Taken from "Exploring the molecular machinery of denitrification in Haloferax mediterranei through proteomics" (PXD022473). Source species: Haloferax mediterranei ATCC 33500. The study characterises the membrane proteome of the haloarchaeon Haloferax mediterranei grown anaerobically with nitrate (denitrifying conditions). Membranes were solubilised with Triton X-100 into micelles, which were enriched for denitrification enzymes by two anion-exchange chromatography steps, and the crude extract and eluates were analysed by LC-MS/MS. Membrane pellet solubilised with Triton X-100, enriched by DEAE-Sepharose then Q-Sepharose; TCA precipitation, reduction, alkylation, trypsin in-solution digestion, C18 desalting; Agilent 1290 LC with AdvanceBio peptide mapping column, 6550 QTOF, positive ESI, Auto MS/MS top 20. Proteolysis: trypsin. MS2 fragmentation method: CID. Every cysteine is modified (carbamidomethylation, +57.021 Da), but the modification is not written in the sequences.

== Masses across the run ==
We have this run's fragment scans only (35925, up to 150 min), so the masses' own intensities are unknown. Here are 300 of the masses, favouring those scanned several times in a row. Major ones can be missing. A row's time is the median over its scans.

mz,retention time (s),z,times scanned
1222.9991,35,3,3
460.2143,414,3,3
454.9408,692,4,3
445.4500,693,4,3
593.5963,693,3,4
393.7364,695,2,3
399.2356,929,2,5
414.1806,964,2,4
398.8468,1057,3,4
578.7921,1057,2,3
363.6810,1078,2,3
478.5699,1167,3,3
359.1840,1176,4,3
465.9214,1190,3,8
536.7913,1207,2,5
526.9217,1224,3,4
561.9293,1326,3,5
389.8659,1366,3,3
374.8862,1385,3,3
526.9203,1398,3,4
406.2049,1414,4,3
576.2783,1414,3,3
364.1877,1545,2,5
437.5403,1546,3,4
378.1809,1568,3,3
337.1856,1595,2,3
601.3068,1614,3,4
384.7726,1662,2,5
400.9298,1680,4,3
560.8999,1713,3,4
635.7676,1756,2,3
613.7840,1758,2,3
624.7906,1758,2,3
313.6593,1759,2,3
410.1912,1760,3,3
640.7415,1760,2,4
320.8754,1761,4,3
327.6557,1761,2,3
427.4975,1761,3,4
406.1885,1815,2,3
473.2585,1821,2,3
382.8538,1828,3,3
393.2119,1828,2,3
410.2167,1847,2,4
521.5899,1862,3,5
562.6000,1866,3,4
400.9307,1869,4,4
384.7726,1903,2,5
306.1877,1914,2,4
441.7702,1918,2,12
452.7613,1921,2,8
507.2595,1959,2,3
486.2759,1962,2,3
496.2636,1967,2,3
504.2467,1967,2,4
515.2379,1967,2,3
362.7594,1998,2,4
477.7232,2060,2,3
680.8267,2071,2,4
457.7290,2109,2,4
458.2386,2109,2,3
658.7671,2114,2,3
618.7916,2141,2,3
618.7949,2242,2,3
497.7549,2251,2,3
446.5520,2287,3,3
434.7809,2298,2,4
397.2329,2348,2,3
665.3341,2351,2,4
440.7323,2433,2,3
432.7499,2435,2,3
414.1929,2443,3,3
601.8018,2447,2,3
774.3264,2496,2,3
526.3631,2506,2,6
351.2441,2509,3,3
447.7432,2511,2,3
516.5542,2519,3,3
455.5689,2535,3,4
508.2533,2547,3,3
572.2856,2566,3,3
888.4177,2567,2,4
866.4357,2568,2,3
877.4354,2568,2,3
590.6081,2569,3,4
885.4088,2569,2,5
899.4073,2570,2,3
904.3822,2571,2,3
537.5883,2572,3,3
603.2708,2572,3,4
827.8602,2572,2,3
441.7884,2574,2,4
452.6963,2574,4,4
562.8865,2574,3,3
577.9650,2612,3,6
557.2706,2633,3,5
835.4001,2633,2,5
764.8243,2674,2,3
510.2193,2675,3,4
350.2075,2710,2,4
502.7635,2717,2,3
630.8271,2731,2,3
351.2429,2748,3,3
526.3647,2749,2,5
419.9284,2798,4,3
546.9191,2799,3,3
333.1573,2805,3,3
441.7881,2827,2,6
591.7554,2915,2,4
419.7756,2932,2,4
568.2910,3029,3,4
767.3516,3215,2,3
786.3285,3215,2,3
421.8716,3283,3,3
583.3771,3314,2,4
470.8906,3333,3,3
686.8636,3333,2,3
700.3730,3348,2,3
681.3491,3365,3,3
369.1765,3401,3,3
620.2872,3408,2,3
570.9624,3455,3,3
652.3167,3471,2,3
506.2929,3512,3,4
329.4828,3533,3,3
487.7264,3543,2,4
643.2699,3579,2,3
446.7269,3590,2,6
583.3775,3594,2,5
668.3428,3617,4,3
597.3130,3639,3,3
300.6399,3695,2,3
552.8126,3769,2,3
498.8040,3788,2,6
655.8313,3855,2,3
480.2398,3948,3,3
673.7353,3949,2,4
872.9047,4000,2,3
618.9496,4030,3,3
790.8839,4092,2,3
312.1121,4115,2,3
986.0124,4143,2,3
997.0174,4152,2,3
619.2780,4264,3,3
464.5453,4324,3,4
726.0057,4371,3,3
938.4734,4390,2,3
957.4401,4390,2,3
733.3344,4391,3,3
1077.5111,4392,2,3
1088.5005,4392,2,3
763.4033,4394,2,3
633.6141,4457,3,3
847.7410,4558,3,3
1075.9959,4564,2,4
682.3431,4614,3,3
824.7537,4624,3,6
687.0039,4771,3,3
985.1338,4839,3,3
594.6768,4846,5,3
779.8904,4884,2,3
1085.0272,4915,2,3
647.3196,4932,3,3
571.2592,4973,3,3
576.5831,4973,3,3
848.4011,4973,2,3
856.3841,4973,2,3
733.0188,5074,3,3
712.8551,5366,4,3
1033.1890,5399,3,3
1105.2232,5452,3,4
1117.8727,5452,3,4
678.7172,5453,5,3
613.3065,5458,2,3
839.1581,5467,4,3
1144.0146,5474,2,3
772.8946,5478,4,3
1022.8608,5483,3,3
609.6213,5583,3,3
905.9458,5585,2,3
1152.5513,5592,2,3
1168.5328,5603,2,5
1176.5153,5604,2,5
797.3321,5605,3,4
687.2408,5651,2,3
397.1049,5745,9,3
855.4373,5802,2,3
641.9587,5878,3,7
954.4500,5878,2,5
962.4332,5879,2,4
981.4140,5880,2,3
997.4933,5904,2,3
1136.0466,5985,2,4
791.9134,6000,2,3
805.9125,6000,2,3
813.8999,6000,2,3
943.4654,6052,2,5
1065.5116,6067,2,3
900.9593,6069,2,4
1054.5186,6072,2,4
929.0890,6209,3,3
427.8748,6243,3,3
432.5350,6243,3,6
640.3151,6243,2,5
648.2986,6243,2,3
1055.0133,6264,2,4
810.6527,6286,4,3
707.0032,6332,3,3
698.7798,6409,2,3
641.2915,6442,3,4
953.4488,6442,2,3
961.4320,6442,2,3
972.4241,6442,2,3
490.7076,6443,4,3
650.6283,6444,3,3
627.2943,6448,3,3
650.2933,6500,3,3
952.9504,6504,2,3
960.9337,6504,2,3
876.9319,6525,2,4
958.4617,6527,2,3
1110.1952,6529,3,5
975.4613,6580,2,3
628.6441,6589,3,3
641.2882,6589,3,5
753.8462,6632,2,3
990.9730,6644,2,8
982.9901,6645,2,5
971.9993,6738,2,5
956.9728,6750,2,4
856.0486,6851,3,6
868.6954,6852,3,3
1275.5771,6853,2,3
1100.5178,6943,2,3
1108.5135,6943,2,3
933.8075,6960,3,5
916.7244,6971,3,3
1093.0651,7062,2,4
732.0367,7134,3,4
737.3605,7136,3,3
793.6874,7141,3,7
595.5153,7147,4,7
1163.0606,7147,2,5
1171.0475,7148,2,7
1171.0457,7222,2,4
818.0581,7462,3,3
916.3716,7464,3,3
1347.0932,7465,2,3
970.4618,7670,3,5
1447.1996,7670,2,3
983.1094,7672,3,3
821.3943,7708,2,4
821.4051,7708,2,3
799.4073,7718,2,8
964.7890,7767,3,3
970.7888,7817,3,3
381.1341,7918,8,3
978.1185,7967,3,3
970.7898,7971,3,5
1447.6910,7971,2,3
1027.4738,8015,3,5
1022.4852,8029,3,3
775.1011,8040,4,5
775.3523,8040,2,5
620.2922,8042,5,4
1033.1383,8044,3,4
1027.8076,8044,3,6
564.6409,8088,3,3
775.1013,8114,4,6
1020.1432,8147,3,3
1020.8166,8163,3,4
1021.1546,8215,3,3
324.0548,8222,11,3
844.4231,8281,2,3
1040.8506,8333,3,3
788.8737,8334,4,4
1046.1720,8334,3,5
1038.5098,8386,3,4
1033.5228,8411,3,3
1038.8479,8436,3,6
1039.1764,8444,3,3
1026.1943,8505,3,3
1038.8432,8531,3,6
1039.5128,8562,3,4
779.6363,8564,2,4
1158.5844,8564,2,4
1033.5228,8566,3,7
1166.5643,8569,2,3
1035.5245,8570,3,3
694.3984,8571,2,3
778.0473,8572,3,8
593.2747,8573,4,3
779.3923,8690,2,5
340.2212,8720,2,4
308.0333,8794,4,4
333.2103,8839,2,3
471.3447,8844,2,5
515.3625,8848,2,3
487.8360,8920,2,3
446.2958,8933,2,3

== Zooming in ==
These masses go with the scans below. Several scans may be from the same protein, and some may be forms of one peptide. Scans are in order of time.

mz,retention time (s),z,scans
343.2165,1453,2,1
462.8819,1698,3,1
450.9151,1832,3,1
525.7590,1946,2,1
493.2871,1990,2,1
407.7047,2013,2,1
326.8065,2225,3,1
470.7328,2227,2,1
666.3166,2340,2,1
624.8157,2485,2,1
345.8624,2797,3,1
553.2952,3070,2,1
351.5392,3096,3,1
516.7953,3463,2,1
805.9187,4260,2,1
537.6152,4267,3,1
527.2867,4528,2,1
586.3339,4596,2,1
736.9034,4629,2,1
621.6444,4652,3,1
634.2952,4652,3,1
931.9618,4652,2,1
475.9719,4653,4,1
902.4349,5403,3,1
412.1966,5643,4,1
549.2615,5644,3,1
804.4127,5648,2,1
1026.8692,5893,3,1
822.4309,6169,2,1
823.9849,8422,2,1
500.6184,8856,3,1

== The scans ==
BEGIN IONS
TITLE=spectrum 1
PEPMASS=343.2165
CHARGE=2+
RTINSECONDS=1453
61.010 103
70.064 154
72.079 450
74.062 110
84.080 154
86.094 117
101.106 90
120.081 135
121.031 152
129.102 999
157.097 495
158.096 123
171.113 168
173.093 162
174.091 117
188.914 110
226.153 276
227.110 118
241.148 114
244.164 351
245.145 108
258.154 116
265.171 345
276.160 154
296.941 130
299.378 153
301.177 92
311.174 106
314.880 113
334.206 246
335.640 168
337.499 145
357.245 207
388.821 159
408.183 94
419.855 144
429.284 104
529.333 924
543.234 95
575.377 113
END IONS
What it could be:
1) GVTAIPK: 70%
Source protein: Aldehyde reductase (yafB, I3R2W9), if the peptide is right
Fragment assignments:
- imm(P), 70.06
- imm(V), 72.08
- imm(K-NH3), 84.08
- imm(L/I), 86.09
- imm(K), 101.11
- a2, 129.10
- b2, 157.10
- int TA, 173.09
- y2-H2O, 226.15
- y2, 244.16
- y5^2, 265.17
- b4-H2O, 311.17
- prec-H2O^2, 334.21
- y3, 357.25
- y5, 529.33

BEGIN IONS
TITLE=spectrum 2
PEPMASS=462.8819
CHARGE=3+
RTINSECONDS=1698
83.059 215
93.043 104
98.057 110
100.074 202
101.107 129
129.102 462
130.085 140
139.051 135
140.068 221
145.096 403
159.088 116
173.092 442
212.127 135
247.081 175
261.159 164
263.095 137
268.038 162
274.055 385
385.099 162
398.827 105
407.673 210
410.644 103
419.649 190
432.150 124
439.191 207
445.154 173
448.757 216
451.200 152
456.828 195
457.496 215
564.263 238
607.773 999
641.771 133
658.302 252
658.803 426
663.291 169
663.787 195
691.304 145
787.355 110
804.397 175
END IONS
What it could be:
1) ATSEGHIEDNWK: 90%
Source protein: Aldehyde reductase (yafB, I3R2W9)
Fragment assignments:
- imm(K), 101.11
- y1-H2O, 129.10
- y1-NH3, 130.09
- a2, 145.10
- b2, 173.09
- y9^2, 564.26
- y10^2, 607.77
- y11^2, 658.30
- y5, 691.30
- y6-NH3, 787.36
- y6, 804.40

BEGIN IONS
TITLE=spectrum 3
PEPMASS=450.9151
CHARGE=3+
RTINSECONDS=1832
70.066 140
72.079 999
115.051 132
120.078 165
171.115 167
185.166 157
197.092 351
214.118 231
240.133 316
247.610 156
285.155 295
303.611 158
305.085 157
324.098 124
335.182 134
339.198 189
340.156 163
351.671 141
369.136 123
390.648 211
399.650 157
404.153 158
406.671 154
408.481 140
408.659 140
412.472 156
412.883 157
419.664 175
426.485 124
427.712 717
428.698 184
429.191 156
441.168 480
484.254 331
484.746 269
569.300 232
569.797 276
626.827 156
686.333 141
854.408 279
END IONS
What it could be:
1) VNAVLPGAHETSR: 90%
Source protein: Glucose dehydrogenase / 3-oxoacyl-[acyl-carrier protein] reductase (ywfD2, I3R1B1)
Fragment assignments:
- imm(P), 70.07
- imm(V), 72.08
- b2-NH3, 197.09
- b2, 214.12
- b3, 285.16
- y8^2, 427.71
- y9^2, 484.25
- y11^2, 569.30
- y11^2 13C, 569.80
- y8, 854.41

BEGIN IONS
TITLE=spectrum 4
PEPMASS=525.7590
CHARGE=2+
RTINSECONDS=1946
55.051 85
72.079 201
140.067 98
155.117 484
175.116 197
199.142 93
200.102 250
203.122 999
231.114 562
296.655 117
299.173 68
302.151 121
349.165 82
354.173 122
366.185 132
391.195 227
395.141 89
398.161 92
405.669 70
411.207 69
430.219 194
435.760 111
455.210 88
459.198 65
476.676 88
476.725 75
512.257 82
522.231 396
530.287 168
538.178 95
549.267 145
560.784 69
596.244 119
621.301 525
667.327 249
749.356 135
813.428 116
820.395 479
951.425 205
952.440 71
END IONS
What it could be:
1) VMAQVMSER: 99%
Source protein: ABC-type branched-chain amino acid transport systems, substrate-binding protein (livJ, I3R8C2)
Fragment assignments:
- imm(V), 72.08
- y1, 175.12
- int AQ, 200.10
- a2, 203.12
- b2, 231.11
- b3, 302.15
- y6-H2O^2, 366.19
- y3, 391.20
- b4, 430.22
- b5-NH3, 512.26
- y4, 522.23
- y5, 621.30
- y6, 749.36
- y7, 820.40
- y8, 951.43

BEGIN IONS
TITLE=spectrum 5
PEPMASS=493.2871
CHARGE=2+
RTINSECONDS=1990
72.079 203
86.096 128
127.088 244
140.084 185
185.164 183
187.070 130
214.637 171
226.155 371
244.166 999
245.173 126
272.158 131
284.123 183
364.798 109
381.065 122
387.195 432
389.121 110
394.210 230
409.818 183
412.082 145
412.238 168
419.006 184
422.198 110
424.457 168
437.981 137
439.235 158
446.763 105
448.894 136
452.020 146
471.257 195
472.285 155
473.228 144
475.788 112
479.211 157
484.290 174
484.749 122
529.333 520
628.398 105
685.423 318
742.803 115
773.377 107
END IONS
What it could be:
1) EK(carb)GVTAIPK: 85%
Source protein: Aldehyde reductase (yafB, I3R2W9)
Fragment assignments:
- imm(V), 72.08
- imm(L/I), 86.10
- y2-H2O, 226.16
- y2, 244.17
- int VTA, 272.16
- b2-NH3, 284.12
- b4-H2O, 439.24
- prec-H2O^2, 484.29
- y5, 529.33
- y6, 628.40
- y7, 685.42

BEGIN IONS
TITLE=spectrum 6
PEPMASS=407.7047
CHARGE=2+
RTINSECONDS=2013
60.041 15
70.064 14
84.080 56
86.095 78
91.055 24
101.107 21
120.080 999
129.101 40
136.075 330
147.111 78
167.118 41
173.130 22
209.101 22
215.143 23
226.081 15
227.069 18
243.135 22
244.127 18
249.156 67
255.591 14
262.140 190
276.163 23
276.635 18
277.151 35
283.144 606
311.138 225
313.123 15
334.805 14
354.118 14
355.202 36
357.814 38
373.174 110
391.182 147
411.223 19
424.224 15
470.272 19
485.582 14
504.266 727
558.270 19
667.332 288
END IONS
What it could be:
1) FYLETAA: 90%
Source protein: LWR-salt protein (HFX_2318, I3R6Z5)
Fragment assignments:
- imm(L/I), 86.10
- imm(F), 120.08
- imm(Y), 136.08
- int LE, 243.14
- y3-H2O, 244.13
- y3, 262.14
- a2, 283.14
- b2, 311.14
- y4-H2O, 373.17
- y4, 391.18
- b3, 424.22
- y5, 504.27
- y6, 667.33

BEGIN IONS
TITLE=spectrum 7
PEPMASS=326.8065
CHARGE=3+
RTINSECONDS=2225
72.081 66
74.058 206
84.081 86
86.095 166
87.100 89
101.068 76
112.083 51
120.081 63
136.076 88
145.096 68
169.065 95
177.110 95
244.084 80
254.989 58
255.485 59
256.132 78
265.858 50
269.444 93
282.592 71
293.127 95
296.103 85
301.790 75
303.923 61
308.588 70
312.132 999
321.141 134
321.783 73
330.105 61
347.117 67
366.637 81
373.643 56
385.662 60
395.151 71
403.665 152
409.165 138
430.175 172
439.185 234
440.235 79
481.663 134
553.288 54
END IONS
What it could be:
1) TALEMGYR + a calcium ion in place of two protons (+37.947 Da) (site open): 30%
Source protein: Aldehyde reductase (yafB, I3R2W9), if the peptide is right
Fragment assignments:
- imm(L/I), 86.10
- imm(Y), 136.08
- a2, 145.10
- y6^3, 269.44
- y5^2, 347.12
- y6-NH3^2, 395.15
- y6^2, 403.67
- y7-H2O^2, 430.18
- y7^2, 439.19

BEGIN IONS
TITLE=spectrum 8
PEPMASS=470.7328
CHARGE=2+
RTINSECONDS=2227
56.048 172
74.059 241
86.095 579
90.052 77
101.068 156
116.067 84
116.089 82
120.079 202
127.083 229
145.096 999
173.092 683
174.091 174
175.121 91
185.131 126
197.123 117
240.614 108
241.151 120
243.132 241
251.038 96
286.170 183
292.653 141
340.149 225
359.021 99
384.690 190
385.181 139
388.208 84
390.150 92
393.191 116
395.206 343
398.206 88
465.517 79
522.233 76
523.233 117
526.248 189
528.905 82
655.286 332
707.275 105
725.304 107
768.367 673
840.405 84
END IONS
What it could be:
1) TALEMGYR: 99%
Source protein: Aldehyde reductase (yafB, I3R2W9)
Fragment assignments:
- a1, 74.06
- imm(L/I), 86.10
- a2, 145.10
- b2, 173.09
- y1, 175.12
- int LE, 243.13
- y6^2, 384.69
- y3, 395.21
- y4, 526.25
- y5, 655.29
- y6, 768.37

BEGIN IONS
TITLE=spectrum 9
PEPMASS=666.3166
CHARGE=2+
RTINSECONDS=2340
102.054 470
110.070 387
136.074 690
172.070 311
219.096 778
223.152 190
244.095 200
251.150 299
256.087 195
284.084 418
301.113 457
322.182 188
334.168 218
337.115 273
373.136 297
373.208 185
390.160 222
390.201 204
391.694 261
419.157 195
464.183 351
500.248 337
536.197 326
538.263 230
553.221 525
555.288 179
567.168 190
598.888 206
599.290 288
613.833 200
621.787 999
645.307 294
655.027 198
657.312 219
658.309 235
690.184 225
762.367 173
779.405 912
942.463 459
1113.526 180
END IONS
What it could be:
1) HIDTAQIYGNEA: 99%
Source protein: Aldehyde reductase (yafB, I3R2W9)
Fragment assignments:
- imm(E), 102.05
- imm(H), 110.07
- imm(Y), 136.07
- int GN, 172.07
- y2, 219.10
- a2, 223.15
- b2, 251.15
- int GNE, 301.11
- y4-NH3, 373.14
- y4, 390.16
- b7^2, 390.20
- b9^2, 500.25
- y5-NH3, 536.20
- b5, 538.26
- y5, 553.22
- b11^2, 621.79
- prec-H2O^2, 657.31
- b7-NH3, 762.37
- b7, 779.41
- b8, 942.46
- b10, 1113.53

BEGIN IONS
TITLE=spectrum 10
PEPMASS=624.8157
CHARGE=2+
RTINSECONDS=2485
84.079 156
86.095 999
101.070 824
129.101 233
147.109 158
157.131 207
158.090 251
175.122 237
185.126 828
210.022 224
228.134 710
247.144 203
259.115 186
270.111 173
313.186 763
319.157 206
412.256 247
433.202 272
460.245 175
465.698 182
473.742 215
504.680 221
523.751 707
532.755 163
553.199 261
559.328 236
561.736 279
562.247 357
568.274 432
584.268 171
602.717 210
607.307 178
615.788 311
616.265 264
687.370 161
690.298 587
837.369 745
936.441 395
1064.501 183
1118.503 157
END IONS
What it could be:
1) LAQVFQEEER: 99%
Source protein: ABC transporter substrate-binding protein (HFX_1692, I3R588)
Fragment assignments:
- imm(L/I), 86.10
- imm(Q), 101.07
- a2, 157.13
- y1-NH3, 158.09
- y1, 175.12
- b2, 185.13
- int QV, 228.13
- int VF, 247.14
- b3, 313.19
- b4, 412.26
- y3, 433.20
- y8-H2O^2, 523.75
- y8^2, 532.76
- b5, 559.33
- y4, 562.25
- y9^2, 568.27
- b6, 687.37
- y5, 690.30
- y6, 837.37
- y7, 936.44
- y8, 1064.50
- y9-NH3, 1118.50

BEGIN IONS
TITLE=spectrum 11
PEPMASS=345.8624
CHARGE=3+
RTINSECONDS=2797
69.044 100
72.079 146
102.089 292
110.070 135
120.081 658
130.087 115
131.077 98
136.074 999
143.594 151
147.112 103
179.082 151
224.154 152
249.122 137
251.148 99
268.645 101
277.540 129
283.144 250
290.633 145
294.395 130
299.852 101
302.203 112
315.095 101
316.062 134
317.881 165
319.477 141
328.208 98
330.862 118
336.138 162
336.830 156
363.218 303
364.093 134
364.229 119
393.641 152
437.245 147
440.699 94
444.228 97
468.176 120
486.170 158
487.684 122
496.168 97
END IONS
What it could be:
1) YFGSAIHIK: 75%
Source protein: LWR-salt protein (HFX_2318, I3R6Z5), if the peptide is right
Fragment assignments:
- imm(H), 110.07
- imm(F), 120.08
- y1-NH3, 130.09
- imm(Y), 136.07
- y1, 147.11
- a2, 283.14
- y7^2, 363.22

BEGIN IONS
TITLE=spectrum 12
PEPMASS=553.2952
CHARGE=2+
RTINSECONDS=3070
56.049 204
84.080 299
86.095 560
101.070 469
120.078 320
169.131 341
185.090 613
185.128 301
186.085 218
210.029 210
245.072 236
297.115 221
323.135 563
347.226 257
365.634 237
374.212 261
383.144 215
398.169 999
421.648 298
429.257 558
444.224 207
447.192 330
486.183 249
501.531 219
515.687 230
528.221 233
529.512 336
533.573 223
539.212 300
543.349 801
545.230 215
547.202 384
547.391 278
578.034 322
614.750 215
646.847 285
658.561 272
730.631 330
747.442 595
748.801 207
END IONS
What it could be:
1) ETQGFPVLSK: 90%
Source protein: Reductase ( nitrate reductase/ sulfite dehydrogenase) (HFX_1535, I3R4T2)
Fragment assignments:
- imm(K-NH3), 84.08
- imm(L/I), 86.10
- imm(Q), 101.07
- imm(F), 120.08
- y3, 347.23
- b4-H2O, 398.17
- y5, 543.35
- b5-H2O, 545.23
- y7, 747.44

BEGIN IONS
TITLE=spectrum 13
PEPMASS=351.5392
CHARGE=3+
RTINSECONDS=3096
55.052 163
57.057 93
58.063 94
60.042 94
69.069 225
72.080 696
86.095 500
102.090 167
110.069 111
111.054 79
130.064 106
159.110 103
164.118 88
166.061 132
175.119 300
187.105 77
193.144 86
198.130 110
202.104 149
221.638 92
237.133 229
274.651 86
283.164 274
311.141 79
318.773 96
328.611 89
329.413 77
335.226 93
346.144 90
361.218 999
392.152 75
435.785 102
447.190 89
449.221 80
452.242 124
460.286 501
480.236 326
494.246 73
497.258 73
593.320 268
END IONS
What it could be:
1) VHGWIVSVR: 99%
Source protein: GMP synthase [glutamine-hydrolyzing] subunit B (guaA, I3R7W0)
Fragment assignments:
- imm(V), 72.08
- imm(L/I), 86.10
- imm(H), 110.07
- y1, 175.12
- y4-H2O^2, 221.64
- b2, 237.13
- y3, 361.22
- a4, 452.24
- y4, 460.29
- b4, 480.24
- int HGWI, 494.25
- b5, 593.32

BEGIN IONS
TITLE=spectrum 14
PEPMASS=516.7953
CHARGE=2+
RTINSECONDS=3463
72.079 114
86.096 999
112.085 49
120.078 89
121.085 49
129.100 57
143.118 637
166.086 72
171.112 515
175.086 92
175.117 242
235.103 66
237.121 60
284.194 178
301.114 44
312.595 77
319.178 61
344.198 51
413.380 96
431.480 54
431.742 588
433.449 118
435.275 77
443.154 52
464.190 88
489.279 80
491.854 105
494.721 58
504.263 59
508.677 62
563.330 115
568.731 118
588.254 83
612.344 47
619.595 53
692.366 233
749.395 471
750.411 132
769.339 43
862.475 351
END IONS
What it could be:
1) AVIGEQFIR: 99%
Source protein: GMP synthase [glutamine-hydrolyzing] subunit B (guaA, I3R7W0)
Fragment assignments:
- imm(V), 72.08
- imm(L/I), 86.10
- imm(R-NH3), 112.09
- imm(F), 120.08
- a2, 143.12
- b2, 171.11
- y1, 175.12
- b3, 284.19
- y7^2, 431.74
- y3, 435.28
- y4, 563.33
- y5, 692.37
- y6, 749.40
- y7, 862.48

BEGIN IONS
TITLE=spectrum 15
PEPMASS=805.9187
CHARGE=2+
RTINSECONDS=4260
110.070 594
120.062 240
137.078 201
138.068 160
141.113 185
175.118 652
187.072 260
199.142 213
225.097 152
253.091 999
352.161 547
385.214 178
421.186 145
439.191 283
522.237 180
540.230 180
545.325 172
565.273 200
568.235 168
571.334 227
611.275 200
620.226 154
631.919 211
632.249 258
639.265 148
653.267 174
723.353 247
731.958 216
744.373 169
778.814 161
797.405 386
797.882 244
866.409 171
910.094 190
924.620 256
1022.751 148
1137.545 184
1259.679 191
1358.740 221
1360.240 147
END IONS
What it could be:
1) HDVSEAQVSLAWIR: 99%
Source protein: Aldehyde reductase (yafB, I3R2W9)
Fragment assignments:
- imm(H), 110.07
- y1, 175.12
- a2, 225.10
- b2, 253.09
- b3, 352.16
- b4-H2O, 421.19
- b4, 439.19
- y4, 545.33
- b5, 568.24
- a6, 611.28
- b6, 639.27
- prec-NH3^2, 797.41
- b8, 866.41
- b11, 1137.55
- y11, 1259.68
- y12, 1358.74

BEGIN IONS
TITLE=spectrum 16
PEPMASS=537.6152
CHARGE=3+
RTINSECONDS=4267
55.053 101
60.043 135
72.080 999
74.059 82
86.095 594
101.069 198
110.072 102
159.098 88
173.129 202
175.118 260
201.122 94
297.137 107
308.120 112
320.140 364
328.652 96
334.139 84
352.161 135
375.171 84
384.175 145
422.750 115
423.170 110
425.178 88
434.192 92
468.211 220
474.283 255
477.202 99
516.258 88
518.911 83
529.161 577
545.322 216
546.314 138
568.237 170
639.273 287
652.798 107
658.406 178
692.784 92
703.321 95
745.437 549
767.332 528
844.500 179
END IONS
The same neutral mass as scan 15, in a different charge state and at about the same time. Recurring here: that scan's b3, b5, b6, y1 and y4.
What it could be:
1) HDVSEAQVSLAWIR: 99%
Source protein: Aldehyde reductase (yafB, I3R2W9)
Fragment assignments:
- imm(S), 60.04
- imm(V), 72.08
- imm(L/I), 86.10
- imm(Q), 101.07
- imm(H), 110.07
- int SL-CO, 173.13
- y1, 175.12
- int SL, 201.12
- b6^2, 320.14
- b3, 352.16
- b7^2, 384.18
- y7^2, 422.75
- b9-H2O^2, 468.21
- y3, 474.28
- y4, 545.32
- b5, 568.24
- b6, 639.27
- y5, 658.41
- y6, 745.44
- b7, 767.33
- y7, 844.50

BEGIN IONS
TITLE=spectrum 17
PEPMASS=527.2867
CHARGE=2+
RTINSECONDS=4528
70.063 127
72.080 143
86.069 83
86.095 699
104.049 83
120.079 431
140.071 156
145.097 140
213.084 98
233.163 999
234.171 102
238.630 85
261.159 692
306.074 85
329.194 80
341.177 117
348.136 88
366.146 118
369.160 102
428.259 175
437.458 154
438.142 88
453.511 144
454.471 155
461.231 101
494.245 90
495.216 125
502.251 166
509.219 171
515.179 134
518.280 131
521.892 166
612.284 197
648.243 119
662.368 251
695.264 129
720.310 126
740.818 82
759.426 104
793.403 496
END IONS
What it could be:
1) LFMSFVGPR: 90%
Source protein: NAD-dependent epimerase/dehydratase family protein (kefC, I3R641)
Fragment assignments:
- imm(P), 70.06
- imm(V), 72.08
- imm(L/I), 86.10
- imm(F), 120.08
- a2, 233.16
- b2, 261.16
- y3, 329.19
- int FMS-H2O, 348.14
- int FMS, 366.15
- y4, 428.26
- prec-H2O^2, 518.28
- y6, 662.37
- y7, 793.40

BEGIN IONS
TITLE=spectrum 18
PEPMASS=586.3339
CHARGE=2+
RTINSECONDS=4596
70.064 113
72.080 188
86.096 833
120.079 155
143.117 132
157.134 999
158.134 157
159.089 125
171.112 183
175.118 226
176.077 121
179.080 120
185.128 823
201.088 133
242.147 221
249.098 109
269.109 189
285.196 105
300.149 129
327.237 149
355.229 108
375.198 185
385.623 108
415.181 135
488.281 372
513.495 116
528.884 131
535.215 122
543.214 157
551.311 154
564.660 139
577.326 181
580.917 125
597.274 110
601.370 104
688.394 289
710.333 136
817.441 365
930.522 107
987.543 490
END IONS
What it could be:
1) ALGLESIIAER: 90%
Source protein: GMP synthase [glutamine-hydrolyzing] subunit B (guaA, I3R7W0)
Fragment assignments:
- imm(L/I), 86.10
- int LG-CO, 143.12
- a2, 157.13
- int LG, 171.11
- y1, 175.12
- b2, 185.13
- int AE, 201.09
- b3, 242.15
- a4, 327.24
- b4, 355.23
- y3, 375.20
- y4, 488.28
- prec-H2O^2, 577.33
- y5, 601.37
- y6, 688.39
- y7, 817.44
- y8, 930.52
- y9, 987.54

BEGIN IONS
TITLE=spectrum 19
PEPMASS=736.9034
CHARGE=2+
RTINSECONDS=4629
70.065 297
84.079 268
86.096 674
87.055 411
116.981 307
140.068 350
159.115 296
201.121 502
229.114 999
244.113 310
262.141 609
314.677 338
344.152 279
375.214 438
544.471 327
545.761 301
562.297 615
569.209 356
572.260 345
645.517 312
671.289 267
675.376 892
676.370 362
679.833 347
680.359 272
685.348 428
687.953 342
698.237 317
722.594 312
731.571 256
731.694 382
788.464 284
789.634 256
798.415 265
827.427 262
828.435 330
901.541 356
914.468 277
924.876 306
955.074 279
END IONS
What it could be:
1) EVIDDLILSNSVR: 90%
Source protein: Glucose dehydrogenase / 3-oxoacyl-[acyl-carrier protein] reductase (ywfD2, I3R1B1)
Fragment assignments:
- imm(L/I), 86.10
- imm(N), 87.06
- a2, 201.12
- b2, 229.11
- y5, 562.30
- b5, 572.26
- y6, 675.38
- b6, 685.35
- y7, 788.46
- b7, 798.42
- y8, 901.54

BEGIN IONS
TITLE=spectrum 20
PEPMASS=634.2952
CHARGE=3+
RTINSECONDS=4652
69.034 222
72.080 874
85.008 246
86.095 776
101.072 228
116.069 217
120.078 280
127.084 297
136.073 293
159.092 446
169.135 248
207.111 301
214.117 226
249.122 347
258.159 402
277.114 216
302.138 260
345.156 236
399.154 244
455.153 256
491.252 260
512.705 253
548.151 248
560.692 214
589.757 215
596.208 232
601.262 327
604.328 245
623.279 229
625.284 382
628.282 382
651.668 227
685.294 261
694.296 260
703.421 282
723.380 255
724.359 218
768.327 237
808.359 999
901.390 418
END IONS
What it could be: unassigned

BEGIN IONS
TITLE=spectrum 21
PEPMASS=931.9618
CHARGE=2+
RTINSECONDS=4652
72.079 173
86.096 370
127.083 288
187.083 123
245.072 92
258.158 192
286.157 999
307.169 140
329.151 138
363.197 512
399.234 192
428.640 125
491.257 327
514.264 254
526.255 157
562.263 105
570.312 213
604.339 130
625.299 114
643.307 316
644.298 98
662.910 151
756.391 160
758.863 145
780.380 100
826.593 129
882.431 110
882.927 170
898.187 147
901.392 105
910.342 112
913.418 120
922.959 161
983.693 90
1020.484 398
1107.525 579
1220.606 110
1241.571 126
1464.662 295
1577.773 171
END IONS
What it could be:
1) VWIDELSSDDVIQSTR: 99%
Source protein: Aldehyde reductase (yafB, I3R2W9)
Fragment assignments:
- imm(V), 72.08
- imm(L/I), 86.10
- a2, 258.16
- b2, 286.16
- y3, 363.20
- b3, 399.23
- y4, 491.26
- b4, 514.26
- y5, 604.34
- b5-H2O, 625.30
- b5, 643.31
- b6, 756.39
- y14-H2O^2, 780.38
- y15^2, 882.43
- y15^2 13C, 882.93
- prec-H2O^2, 922.96
- y9, 1020.48
- y10, 1107.53
- y11, 1220.61
- b11-H2O, 1241.57
- y13, 1464.66
- y14, 1577.77

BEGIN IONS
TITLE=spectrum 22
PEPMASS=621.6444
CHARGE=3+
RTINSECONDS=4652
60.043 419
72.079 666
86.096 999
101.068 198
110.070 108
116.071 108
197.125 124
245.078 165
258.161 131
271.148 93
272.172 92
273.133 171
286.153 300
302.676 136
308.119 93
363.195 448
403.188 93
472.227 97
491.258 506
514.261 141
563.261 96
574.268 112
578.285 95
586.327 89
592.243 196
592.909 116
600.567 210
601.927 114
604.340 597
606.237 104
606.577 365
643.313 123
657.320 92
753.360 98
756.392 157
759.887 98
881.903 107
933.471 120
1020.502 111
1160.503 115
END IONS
The same neutral mass as scan 21, in a different charge state and at about the same time. Shared peaks include that scan's b2, b4, b5, b6, y3, y4, y5 and y9.
What it could be:
1) VWIDELSSDDVIQSTR: 99%
Source protein: Aldehyde reductase (yafB, I3R2W9)
Fragment assignments:
- imm(V), 72.08
- imm(L/I), 86.10
- int DE, 245.08
- a2, 258.16
- b2, 286.15
- y5^2, 302.68
- y3, 363.20
- y4, 491.26
- b4, 514.26
- y5-H2O, 586.33
- y5, 604.34
- b5, 643.31
- b6, 756.39
- y8, 933.47
- y9, 1020.50
- b10, 1160.50

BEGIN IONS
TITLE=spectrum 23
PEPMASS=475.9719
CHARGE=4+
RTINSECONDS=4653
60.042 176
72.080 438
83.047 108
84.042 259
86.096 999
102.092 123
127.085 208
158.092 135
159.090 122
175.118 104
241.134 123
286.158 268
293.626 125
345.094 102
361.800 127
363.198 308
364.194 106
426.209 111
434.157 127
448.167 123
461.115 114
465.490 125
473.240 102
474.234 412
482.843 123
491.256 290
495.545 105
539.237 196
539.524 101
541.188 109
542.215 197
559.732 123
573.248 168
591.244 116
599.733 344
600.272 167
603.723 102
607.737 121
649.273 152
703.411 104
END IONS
What it could be:
1) VWIDELSSDDVIQSTR, carrying a calcium ion in place of two protons (+37.947 Da) at an undetermined site: 40%
Source protein: Aldehyde reductase (yafB, I3R2W9), if the peptide is right
Fragment assignments:
- imm(V), 72.08
- imm(L/I), 86.10
- y1-NH3, 158.09
- imm(W), 159.09
- y1, 175.12
- b2, 286.16
- y3, 363.20
- y4-H2O, 473.24
- y4-NH3, 474.23
- y4, 491.26
- y10^2, 573.25
- y6, 703.41

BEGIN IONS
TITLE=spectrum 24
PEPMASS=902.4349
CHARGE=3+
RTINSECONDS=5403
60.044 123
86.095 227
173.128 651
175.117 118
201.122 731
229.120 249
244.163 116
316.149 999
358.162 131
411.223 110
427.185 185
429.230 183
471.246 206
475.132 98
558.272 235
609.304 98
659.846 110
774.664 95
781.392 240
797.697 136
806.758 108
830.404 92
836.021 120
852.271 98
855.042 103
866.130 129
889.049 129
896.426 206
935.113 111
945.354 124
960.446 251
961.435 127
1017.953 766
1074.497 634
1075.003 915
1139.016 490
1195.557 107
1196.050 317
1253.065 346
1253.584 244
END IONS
What it could be:
1) SLDLELDDEDIETIDAIEETDRR: 90%
Source protein: Aldehyde reductase (yafB, I3R2W9)
Fragment assignments:
- a1, 60.04
- imm(L/I), 86.10
- a2, 173.13
- y1, 175.12
- b2, 201.12
- b3, 316.15
- int DLE, 358.16
- b4-H2O, 411.22
- b4, 429.23
- int LDLE, 471.25
- int DDED, 475.13
- b5, 558.27
- y10^2, 609.30
- y11^2, 659.85
- prec-H2O^3, 896.43
- y16^2, 960.45
- y17^2, 1017.95
- y18^2, 1074.50
- y18^2 13C, 1075.00
- y19^2, 1139.02
- y20^2, 1195.56
- y21^2, 1253.07

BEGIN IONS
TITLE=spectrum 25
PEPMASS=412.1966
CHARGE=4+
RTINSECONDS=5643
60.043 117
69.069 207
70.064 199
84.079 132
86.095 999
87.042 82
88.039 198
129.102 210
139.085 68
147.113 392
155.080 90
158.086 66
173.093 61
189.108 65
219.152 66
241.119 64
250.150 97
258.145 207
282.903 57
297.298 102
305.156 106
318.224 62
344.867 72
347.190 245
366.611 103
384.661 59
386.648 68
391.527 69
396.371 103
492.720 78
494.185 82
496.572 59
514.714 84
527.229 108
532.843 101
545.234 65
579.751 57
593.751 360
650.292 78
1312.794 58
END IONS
What it could be:
1) GTVFDVDVLSDIAEK with a calcium ion in place of two protons (+37.947 Da) (unlocalised): 30%
Source protein: Aldehyde reductase (yafB, I3R2W9), if the peptide is right
Fragment assignments:
- imm(S), 60.04
- imm(L/I), 86.10
- imm(D), 88.04
- y1-H2O, 129.10
- y1, 147.11
- b3, 258.15
- y3, 347.19

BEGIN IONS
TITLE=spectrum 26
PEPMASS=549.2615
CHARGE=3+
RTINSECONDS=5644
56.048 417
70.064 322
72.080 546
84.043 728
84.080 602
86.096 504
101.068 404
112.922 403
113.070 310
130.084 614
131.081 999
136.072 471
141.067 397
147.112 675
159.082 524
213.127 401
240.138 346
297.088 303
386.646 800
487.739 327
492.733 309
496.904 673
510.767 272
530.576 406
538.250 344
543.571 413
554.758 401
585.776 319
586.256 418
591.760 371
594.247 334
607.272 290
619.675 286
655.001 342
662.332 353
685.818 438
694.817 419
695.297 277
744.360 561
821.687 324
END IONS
What it could be:
1) GTVFDVDVLSDIAEK with a potassium ion in place of a proton (+37.956 Da) (unlocalised): 40%
Source protein: Aldehyde reductase (yafB, I3R2W9), if the peptide is right
Fragment assignments:
- imm(V), 72.08
- imm(E-H2O), 84.04
- imm(K-NH3), 84.08
- imm(L/I), 86.10
- y1-NH3, 130.08
- a2, 131.08
- b2-H2O, 141.07
- y1, 147.11
- b3-H2O, 240.14
- y10-H2O^2, 554.76
- y6, 662.33
- y12-H2O^2, 685.82
- y12^2, 694.82
- y13^2, 744.36

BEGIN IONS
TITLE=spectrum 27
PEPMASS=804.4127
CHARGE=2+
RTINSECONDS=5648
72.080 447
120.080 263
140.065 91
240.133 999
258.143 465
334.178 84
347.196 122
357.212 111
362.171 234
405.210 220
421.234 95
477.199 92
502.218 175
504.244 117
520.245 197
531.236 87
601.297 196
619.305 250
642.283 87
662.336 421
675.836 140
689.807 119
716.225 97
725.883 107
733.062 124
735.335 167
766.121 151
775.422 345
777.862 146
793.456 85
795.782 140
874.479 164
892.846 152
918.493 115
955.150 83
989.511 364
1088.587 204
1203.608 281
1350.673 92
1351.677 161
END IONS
What it could be:
1) GTVFDVDVLSDIAEK: 99%
Source protein: Aldehyde reductase (yafB, I3R2W9)
Fragment assignments:
- imm(V), 72.08
- imm(F), 120.08
- b3-H2O, 240.13
- b3, 258.14
- y3, 347.20
- int VFD, 362.17
- b4, 405.21
- int FDVD, 477.20
- b5, 520.25
- b6-H2O, 601.30
- b6, 619.31
- y6, 662.34
- y12^2, 675.84
- y7, 775.42
- y8, 874.48
- y9, 989.51
- y10, 1088.59
- y11, 1203.61
- y12, 1350.67

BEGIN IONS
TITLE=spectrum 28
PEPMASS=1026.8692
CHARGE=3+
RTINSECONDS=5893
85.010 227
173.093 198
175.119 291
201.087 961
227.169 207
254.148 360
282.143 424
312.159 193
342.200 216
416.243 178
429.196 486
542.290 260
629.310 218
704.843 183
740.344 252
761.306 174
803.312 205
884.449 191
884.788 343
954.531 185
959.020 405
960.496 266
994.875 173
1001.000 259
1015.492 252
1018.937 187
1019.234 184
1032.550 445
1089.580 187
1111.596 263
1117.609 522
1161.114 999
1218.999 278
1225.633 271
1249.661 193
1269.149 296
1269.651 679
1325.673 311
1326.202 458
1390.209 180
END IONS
What it could be:
1) EAVELSESGIFANQIELHPLLQQDELR: 90%
Source protein: Aldehyde reductase (yafB, I3R2W9)
Fragment assignments:
- a2, 173.09
- y1, 175.12
- b2, 201.09
- b3-H2O, 282.14
- int VEL, 342.20
- b4, 429.20
- b5, 542.29
- b6, 629.31
- b7-H2O, 740.34
- y7-NH3, 884.45
- y16^2, 959.02
- b10, 1015.49
- y17^2, 1032.55
- y9, 1111.60
- y19^2, 1117.61
- y20^2, 1161.11
- y21^2, 1225.63
- y22^2, 1269.15
- y22^2 13C, 1269.65
- y23^2, 1325.67
- y24^2, 1390.21

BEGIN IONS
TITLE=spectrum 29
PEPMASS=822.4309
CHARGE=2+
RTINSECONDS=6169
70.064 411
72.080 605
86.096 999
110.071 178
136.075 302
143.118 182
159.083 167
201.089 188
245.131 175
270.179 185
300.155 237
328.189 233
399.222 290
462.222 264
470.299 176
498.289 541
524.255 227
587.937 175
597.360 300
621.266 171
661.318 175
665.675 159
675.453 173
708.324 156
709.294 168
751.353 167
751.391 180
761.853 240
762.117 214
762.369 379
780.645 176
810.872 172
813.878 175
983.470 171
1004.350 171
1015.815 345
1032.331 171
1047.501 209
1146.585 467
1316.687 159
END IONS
What it could be:
1) VDIAVVVQQMVDAEK: 90%
Source protein: Phosphoenolpyruvate synthase (pps1, I3R2P5)
Fragment assignments:
- imm(V), 72.08
- imm(L/I), 86.10
- int AE, 201.09
- int AVV, 270.18
- int DIA, 300.16
- b3, 328.19
- b4, 399.22
- y4, 462.22
- a5, 470.30
- b5, 498.29
- y9^2, 524.26
- b6, 597.36
- y9, 1047.50
- y10, 1146.59
- y12, 1316.69

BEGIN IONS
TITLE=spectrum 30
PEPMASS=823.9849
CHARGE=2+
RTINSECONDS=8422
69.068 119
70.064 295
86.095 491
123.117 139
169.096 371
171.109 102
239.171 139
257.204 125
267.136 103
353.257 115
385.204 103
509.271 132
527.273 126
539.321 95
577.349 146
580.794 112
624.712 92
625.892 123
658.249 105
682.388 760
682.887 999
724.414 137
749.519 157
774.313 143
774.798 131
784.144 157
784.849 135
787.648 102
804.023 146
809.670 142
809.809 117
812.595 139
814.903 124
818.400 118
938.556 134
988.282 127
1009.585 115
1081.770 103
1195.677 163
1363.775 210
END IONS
What it could be:
1) GIIPASVATLFAIAFR: 99%
Source protein: NAD-dependent epimerase/dehydratase family protein (kefC, I3R641)
Fragment assignments:
- imm(P), 70.06
- imm(L/I), 86.10
- b2, 171.11
- b6, 539.32
- y5, 577.35
- y13^2, 682.39
- y13^2 13C, 682.89
- y6, 724.41
- y8, 938.56
- y9, 1009.59
- y11, 1195.68
- y13, 1363.78

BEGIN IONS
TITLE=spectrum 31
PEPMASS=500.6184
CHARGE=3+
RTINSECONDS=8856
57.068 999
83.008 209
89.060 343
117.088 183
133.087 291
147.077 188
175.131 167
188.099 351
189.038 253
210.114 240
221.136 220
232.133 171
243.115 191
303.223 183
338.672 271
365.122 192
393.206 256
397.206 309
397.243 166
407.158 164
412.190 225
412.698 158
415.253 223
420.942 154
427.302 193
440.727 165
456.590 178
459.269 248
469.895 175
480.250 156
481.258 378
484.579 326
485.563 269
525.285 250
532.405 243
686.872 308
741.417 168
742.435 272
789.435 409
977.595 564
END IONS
What it could be: not identified

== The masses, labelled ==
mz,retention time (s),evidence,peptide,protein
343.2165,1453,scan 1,GVTAIPK (uncertain),"yafB, if the peptide is right"
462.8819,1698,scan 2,ATSEGHIEDNWK,yafB
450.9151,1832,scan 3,VNAVLPGAHETSR,ywfD2
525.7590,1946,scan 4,VMAQVMSER,livJ
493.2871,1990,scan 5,EK(carb)GVTAIPK,yafB
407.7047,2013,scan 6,FYLETAA,LWR-salt protein (I3R6Z5)
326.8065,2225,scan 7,TALEMGYR with a calcium ion in place of two protons (+37.947 Da); the site is not settled (only a guess),"yafB, if the peptide is right"
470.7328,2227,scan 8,TALEMGYR,yafB
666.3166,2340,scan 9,HIDTAQIYGNEA,yafB
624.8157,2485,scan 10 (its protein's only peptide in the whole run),LAQVFQEEER,ABC transporter substrate-binding protein (I3R588) (rests on one peptide)
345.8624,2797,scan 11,YFGSAIHIK (uncertain),"LWR-salt protein (I3R6Z5), if the peptide is right"
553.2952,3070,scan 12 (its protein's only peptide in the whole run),ETQGFPVLSK,Reductase ( nitrate reductase/ sulfite dehydrogenase) (I3R4T2) (rests on one peptide)
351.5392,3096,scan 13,VHGWIVSVR,guaA
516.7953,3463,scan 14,AVIGEQFIR,guaA
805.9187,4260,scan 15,HDVSEAQVSLAWIR,yafB
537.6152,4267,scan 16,HDVSEAQVSLAWIR,yafB
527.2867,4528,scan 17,LFMSFVGPR,kefC
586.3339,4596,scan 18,ALGLESIIAER,guaA
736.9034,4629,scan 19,EVIDDLILSNSVR,ywfD2
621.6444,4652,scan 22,VWIDELSSDDVIQSTR,yafB
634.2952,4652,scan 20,unlabelled,-
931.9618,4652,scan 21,VWIDELSSDDVIQSTR,yafB
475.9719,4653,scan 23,"VWIDELSSDDVIQSTR and a calcium ion in place of two protons (+37.947 Da), position not fixed by the fragments (only a guess)","yafB, if the peptide is right"
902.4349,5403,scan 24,SLDLELDDEDIETIDAIEETDRR,yafB
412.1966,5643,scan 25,"GTVFDVDVLSDIAEK plus a calcium ion in place of two protons (+37.947 Da), site not determined (only a guess)","yafB, if the peptide is right"
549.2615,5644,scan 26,GTVFDVDVLSDIAEK with a potassium ion in place of a proton (+37.956 Da) (unlocalised) (only a guess),"yafB, if the peptide is right"
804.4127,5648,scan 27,GTVFDVDVLSDIAEK,yafB
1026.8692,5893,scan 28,EAVELSESGIFANQIELHPLLQQDELR,yafB
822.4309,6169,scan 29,VDIAVVVQQMVDAEK,pps1
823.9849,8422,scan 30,GIIPASVATLFAIAFR,kefC
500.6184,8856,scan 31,unlabelled,-

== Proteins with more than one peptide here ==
- Scans 2, 5, 8, 9, 15, 16, 21, 22, 24, 27 and 28: 9 peptides of Aldehyde reductase (yafB, I3R2W9). These scans cover residues 39-58, 80-95, 151-177 and 196-268 of its 276 residues. Scans 1, 7, 23, 25 and 26 may belong here too.
- Scans 3 and 19: 2 peptides of Glucose dehydrogenase / 3-oxoacyl-[acyl-carrier protein] reductase (ywfD2, I3R1B1). These scans cover residues 148-160 and 180-192 of its 261 residues.
- Scans 13, 14 and 18: 3 peptides of GMP synthase [glutamine-hydrolyzing] subunit B (guaA, I3R7W0). These scans cover residues 101-109, 175-185 and 245-253 of its 305 residues.
- Scans 17 and 30: 2 peptides of NAD-dependent epimerase/dehydratase family protein (kefC, I3R641). These scans cover residues 338-362 of its 635 residues.